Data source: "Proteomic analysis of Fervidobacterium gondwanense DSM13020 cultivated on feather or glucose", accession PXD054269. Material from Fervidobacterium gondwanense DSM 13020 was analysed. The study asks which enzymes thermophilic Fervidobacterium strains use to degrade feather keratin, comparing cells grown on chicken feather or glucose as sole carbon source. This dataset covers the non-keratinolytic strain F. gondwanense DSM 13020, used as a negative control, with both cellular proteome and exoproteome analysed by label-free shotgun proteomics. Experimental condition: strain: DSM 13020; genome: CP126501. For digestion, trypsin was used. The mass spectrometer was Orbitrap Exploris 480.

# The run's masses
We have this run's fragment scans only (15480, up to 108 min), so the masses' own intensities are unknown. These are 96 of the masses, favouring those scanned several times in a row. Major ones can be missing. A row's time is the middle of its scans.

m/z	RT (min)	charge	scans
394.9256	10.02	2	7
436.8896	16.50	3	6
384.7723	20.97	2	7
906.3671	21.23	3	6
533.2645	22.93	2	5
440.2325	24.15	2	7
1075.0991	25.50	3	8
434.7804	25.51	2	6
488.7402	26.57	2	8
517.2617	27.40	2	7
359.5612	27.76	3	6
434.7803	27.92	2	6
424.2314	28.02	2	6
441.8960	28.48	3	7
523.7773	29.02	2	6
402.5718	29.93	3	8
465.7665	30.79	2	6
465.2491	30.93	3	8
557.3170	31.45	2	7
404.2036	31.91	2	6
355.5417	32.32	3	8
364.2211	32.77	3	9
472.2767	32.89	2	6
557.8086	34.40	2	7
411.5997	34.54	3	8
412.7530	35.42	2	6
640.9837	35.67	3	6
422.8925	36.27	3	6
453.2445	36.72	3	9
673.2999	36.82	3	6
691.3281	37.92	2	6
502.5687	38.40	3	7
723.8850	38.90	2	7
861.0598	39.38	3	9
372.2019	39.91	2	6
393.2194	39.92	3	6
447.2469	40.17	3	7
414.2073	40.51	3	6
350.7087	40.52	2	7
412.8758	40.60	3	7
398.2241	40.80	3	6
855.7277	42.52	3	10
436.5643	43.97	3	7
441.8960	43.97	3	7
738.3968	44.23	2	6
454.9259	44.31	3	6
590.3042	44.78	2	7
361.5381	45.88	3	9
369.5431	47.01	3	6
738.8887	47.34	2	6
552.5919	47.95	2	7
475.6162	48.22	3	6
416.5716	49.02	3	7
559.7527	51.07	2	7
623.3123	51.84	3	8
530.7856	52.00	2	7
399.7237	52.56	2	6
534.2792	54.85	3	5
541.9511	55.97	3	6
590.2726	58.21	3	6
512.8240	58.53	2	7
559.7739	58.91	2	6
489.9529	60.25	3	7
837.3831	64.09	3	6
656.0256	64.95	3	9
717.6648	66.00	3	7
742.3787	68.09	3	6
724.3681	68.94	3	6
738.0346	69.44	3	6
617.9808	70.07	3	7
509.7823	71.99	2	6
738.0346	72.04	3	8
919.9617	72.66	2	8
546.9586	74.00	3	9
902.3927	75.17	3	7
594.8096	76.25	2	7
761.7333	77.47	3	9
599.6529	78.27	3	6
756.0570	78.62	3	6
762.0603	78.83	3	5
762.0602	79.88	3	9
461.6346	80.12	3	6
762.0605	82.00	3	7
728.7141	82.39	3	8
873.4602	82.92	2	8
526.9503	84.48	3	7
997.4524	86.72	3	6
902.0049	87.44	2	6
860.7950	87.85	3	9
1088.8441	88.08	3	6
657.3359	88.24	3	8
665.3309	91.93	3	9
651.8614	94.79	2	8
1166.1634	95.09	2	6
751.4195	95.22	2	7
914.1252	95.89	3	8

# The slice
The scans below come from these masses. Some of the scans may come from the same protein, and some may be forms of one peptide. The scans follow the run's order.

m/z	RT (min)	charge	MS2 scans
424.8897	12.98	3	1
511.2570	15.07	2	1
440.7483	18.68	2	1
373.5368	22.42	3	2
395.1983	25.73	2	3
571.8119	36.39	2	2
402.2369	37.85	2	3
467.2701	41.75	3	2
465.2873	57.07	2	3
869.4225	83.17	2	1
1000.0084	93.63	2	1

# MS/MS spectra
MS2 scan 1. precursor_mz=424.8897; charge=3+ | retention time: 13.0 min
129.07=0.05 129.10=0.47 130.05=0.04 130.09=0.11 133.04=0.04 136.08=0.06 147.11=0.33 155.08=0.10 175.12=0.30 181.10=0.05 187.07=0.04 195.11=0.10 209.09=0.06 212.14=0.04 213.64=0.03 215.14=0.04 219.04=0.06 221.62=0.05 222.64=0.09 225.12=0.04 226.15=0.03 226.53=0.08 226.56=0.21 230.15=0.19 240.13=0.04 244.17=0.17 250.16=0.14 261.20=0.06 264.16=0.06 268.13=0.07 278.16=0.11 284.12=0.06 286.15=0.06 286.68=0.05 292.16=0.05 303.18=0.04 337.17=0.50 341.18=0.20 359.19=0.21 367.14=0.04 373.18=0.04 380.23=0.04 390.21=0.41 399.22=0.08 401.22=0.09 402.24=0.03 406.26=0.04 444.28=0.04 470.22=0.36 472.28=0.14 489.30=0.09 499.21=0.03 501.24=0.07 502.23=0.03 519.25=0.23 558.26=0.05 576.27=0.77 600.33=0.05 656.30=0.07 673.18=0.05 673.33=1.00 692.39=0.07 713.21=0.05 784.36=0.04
Possible identities:
  TKELQPGESQR | 0.99
Source protein: Beta-glucosidase (SAMN02745226_00449, A0A1M7S474)
Marked peaks:
- internal PG, 155.08
- y_1, 175.12
- internal GE, 187.07
- b_2-H2O, 212.14
- b_2, 230.15
- internal PGE, 284.12
- y_2-NH3, 286.15
- b_5-NH3++, 292.16
- y_2, 303.18
- y_6++, 337.17
- b_3-H2O, 341.18
- b_3, 359.19
- y_3-NH3, 373.18
- y_3, 390.21
- a_4, 444.28
- b_4, 472.28
- y_4-H2O, 501.24
- y_4-NH3, 502.23
- y_4, 519.25
- y_5-H2O, 558.26
- y_5, 576.27
- b_5, 600.33
- y_6-NH3, 656.30
- y_6, 673.33
- y_7-NH3, 784.36

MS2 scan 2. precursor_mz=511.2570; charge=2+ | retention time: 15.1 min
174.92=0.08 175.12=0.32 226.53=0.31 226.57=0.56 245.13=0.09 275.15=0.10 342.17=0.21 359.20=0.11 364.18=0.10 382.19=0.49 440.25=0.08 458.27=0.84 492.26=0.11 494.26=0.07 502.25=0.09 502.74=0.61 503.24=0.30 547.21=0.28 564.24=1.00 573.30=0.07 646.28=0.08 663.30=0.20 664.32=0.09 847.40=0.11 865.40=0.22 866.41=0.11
Possible identities:
  RYEDVPSR | 0.99
Source protein: Beta-glucosidase (SAMN02745226_00449, A0A1M7S474)
Marked peaks:
- y_1, 175.12
- y_2-NH3, 245.13
- y_3-NH3, 342.17
- y_3, 359.20
- y_4, 458.27
- precursor-H2O++, 502.25
- precursor-NH3++, 502.74
- b_4-NH3, 547.21
- b_4, 564.24
- y_5, 573.30
- b_5-NH3, 646.28
- b_5, 663.30
- b_7, 847.40
- y_7, 865.40

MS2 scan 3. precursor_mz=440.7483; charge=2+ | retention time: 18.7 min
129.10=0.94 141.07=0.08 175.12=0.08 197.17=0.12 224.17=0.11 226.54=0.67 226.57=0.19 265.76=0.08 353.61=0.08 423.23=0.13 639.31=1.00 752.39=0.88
Possible identities:
  KLSETFR | 0.99
Source protein: Beta-glucosidase (SAMN02745226_00449, A0A1M7S474)
Marked peaks:
- y_1, 175.12
- b_2-H2O, 224.17
- y_3, 423.23
- y_5, 639.31
- y_6, 752.39

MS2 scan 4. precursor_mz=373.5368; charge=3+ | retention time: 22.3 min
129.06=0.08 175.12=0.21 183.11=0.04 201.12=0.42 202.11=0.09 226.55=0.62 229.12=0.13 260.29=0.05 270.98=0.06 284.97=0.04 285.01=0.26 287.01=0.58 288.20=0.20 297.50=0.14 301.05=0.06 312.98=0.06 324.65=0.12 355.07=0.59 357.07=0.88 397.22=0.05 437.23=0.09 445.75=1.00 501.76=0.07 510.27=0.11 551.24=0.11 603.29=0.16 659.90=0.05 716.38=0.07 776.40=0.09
Possible identities:
  VEPGRYEIR | 0.95
Source protein: Beta-glucosidase (SAMN02745226_00449, A0A1M7S474)
Marked peaks:
- y_1, 175.12
- a_2, 201.12
- b_2, 229.12
- y_2, 288.20
- y_7+++, 297.50
- y_6++, 397.22
- y_7-NH3++, 437.23
- y_7++, 445.75
- y_8++, 510.27
- internal PGRYE, 603.29
- y_6-NH3, 776.40

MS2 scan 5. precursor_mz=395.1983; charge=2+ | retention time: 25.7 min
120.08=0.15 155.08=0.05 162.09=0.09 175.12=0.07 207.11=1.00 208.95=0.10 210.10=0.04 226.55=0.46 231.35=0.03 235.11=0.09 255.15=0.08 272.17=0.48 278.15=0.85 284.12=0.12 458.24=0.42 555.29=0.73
Possible identities:
  SFPGEPR | 0.98
Source protein: Beta-glucosidase (SAMN02745226_00449, A0A1M7S474)
Marked peaks:
- F immonium, 120.08
- internal PG, 155.08
- y_1, 175.12
- a_2, 207.11
- b_2, 235.11
- y_2-NH3, 255.15
- y_2, 272.17
- y_5++, 278.15
- internal PGE, 284.12
- y_4, 458.24
- y_5, 555.29

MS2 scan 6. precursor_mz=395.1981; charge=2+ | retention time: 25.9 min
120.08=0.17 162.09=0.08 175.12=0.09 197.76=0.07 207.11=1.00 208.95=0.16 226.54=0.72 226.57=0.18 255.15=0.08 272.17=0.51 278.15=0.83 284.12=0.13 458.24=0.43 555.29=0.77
The same precursor as scan 5 and at about the same time. Shared peaks include scan 5's y_1, y_2, y_4, y_5 and y_5++.
Possible identities:
  SFPGEPR | 0.95
Source protein: Beta-glucosidase (SAMN02745226_00449, A0A1M7S474)
Marked peaks:
- F immonium, 120.08
- y_1, 175.12
- a_2, 207.11
- y_2-NH3, 255.15
- y_2, 272.17
- y_5++, 278.15
- internal PGE, 284.12
- y_4, 458.24
- y_5, 555.29

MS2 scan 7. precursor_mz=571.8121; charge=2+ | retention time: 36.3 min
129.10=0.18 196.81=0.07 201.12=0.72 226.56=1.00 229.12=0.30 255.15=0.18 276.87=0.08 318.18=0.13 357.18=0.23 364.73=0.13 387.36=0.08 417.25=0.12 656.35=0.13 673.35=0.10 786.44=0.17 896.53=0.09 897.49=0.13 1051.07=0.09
Possible identities:
  DLQIQQVGNK | 0.99
Source protein: Beta-glucosidase (SAMN02745226_00449, A0A1M7S474)
Marked peaks:
- y_1-H2O, 129.10
- a_2, 201.12
- b_2, 229.12
- y_3, 318.18
- b_3, 357.18
- y_4, 417.25
- y_6-NH3, 656.35
- y_6, 673.35
- y_7, 786.44
- y_8-NH3, 897.49

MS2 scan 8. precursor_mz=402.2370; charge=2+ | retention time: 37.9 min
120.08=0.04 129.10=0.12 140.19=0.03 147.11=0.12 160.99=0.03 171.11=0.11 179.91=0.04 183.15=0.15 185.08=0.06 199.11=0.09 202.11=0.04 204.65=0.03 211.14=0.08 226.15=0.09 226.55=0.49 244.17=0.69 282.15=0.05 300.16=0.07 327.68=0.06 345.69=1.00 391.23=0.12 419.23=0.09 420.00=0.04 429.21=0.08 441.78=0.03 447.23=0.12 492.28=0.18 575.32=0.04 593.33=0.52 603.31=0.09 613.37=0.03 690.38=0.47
Possible identities:
  LPTTFPK | 0.99
Source protein: Beta-glucosidase (SAMN02745226_00449, A0A1M7S474)
Marked peaks:
- F immonium, 120.08
- y_1-H2O, 129.10
- y_1, 147.11
- internal PT-CO, 171.11
- a_2, 183.15
- internal PT, 199.11
- b_2, 211.14
- y_2-H2O, 226.15
- y_2, 244.17
- y_6++, 345.69
- y_3, 391.23
- internal PTTF, 447.23
- y_4, 492.28
- y_5-H2O, 575.32
- y_5, 593.33
- y_6, 690.38

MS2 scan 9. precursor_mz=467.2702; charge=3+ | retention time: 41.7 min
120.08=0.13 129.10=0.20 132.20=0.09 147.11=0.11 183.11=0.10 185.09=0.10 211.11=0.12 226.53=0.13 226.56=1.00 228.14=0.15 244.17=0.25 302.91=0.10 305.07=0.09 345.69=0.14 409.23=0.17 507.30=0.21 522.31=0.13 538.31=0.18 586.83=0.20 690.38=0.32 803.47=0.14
Against scan 8, this peptide measures about 596.33 Da heavier. Recurring here: scan 8's y_1, y_2, y_6 and y_6++.
Possible identities:
  INPSGKLPTTFPK | 0.99
Source protein: Beta-glucosidase (SAMN02745226_00449, A0A1M7S474)
Marked peaks:
- F immonium, 120.08
- y_1-H2O, 129.10
- y_1, 147.11
- internal PS, 185.09
- b_2-NH3, 211.11
- b_2, 228.14
- y_2, 244.17
- y_6++, 345.69
- y_10++, 538.31
- y_11++, 586.83
- y_6, 690.38
- y_7, 803.47

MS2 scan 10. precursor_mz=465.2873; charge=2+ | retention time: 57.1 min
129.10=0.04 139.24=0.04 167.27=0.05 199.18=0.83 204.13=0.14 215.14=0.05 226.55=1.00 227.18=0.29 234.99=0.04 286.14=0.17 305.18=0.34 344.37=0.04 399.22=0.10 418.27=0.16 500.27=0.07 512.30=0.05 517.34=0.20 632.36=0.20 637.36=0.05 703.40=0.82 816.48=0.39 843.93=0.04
Possible identities:
  ILADVLTGK | 0.99
Source protein: Beta-glucosidase (SAMN02745226_00449, A0A1M7S474)
Marked peaks:
- y_1-H2O, 129.10
- a_2, 199.18
- y_2, 204.13
- internal LT, 215.14
- b_2, 227.18
- internal ADV, 286.14
- y_3, 305.18
- internal LADV, 399.22
- y_4, 418.27
- b_5, 512.30
- y_5, 517.34
- y_6, 632.36
- y_7, 703.40
- y_8, 816.48

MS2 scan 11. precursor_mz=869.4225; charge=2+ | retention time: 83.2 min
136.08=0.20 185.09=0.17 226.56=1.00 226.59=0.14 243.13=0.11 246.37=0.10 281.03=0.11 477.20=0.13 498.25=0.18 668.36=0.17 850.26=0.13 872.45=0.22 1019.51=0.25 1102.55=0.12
Possible identities:
  IEPSYEFGFGLSYTK | 0.90
Source protein: Beta-glucosidase (SAMN02745226_00449, A0A1M7S474)
Marked peaks:
- Y immonium, 136.08
- b_2, 243.13
- internal EPSY, 477.20
- y_4, 498.25
- y_6, 668.36
- y_8, 872.45
- y_9, 1019.51

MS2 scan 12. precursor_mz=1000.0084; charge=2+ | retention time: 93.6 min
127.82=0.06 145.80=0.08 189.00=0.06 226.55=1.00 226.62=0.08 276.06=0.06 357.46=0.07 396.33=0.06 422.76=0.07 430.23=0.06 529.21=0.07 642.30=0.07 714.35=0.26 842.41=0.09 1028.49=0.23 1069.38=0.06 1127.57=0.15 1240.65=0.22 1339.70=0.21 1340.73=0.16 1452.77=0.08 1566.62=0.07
Possible identities:
  SLC[Carbamidomethyl]DAIVLVWQPGQEAGR | 0.90
Source protein: Beta-glucosidase (SAMN02745226_00449, A0A1M7S474)
Marked peaks:
- b_5-H2O, 529.21
- b_6-H2O, 642.30
- y_7, 714.35
- y_8, 842.41
- y_9, 1028.49
- y_10, 1127.57
- y_11, 1240.65
- y_12, 1339.70

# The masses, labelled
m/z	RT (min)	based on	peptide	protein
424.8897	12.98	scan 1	TKELQPGESQR	Beta-glucosidase (A0A1M7S474)
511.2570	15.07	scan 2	RYEDVPSR	Beta-glucosidase (A0A1M7S474)
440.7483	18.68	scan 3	KLSETFR	Beta-glucosidase (A0A1M7S474)
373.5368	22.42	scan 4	VEPGRYEIR	Beta-glucosidase (A0A1M7S474)
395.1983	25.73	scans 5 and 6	SFPGEPR	Beta-glucosidase (A0A1M7S474)
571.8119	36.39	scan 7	DLQIQQVGNK	Beta-glucosidase (A0A1M7S474)
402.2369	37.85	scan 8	LPTTFPK	Beta-glucosidase (A0A1M7S474)
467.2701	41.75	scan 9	INPSGKLPTTFPK	Beta-glucosidase (A0A1M7S474)
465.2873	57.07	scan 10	ILADVLTGK	Beta-glucosidase (A0A1M7S474)
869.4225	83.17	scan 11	IEPSYEFGFGLSYTK	Beta-glucosidase (A0A1M7S474)
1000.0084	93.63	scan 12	SLC[Carbamidomethyl]DAIVLVWQPGQEAGR	Beta-glucosidase (A0A1M7S474)

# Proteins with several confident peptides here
- Scans 1, 2, 3, 4, 5, 6, 7, 8, 9, 10, 11 and 12: 11 peptides of Beta-glucosidase (SAMN02745226_00449, A0A1M7S474). These scans cover residues 479-485, 508-562, 586-600, 605-614, 657-667 and 687-695 of its 712 residues.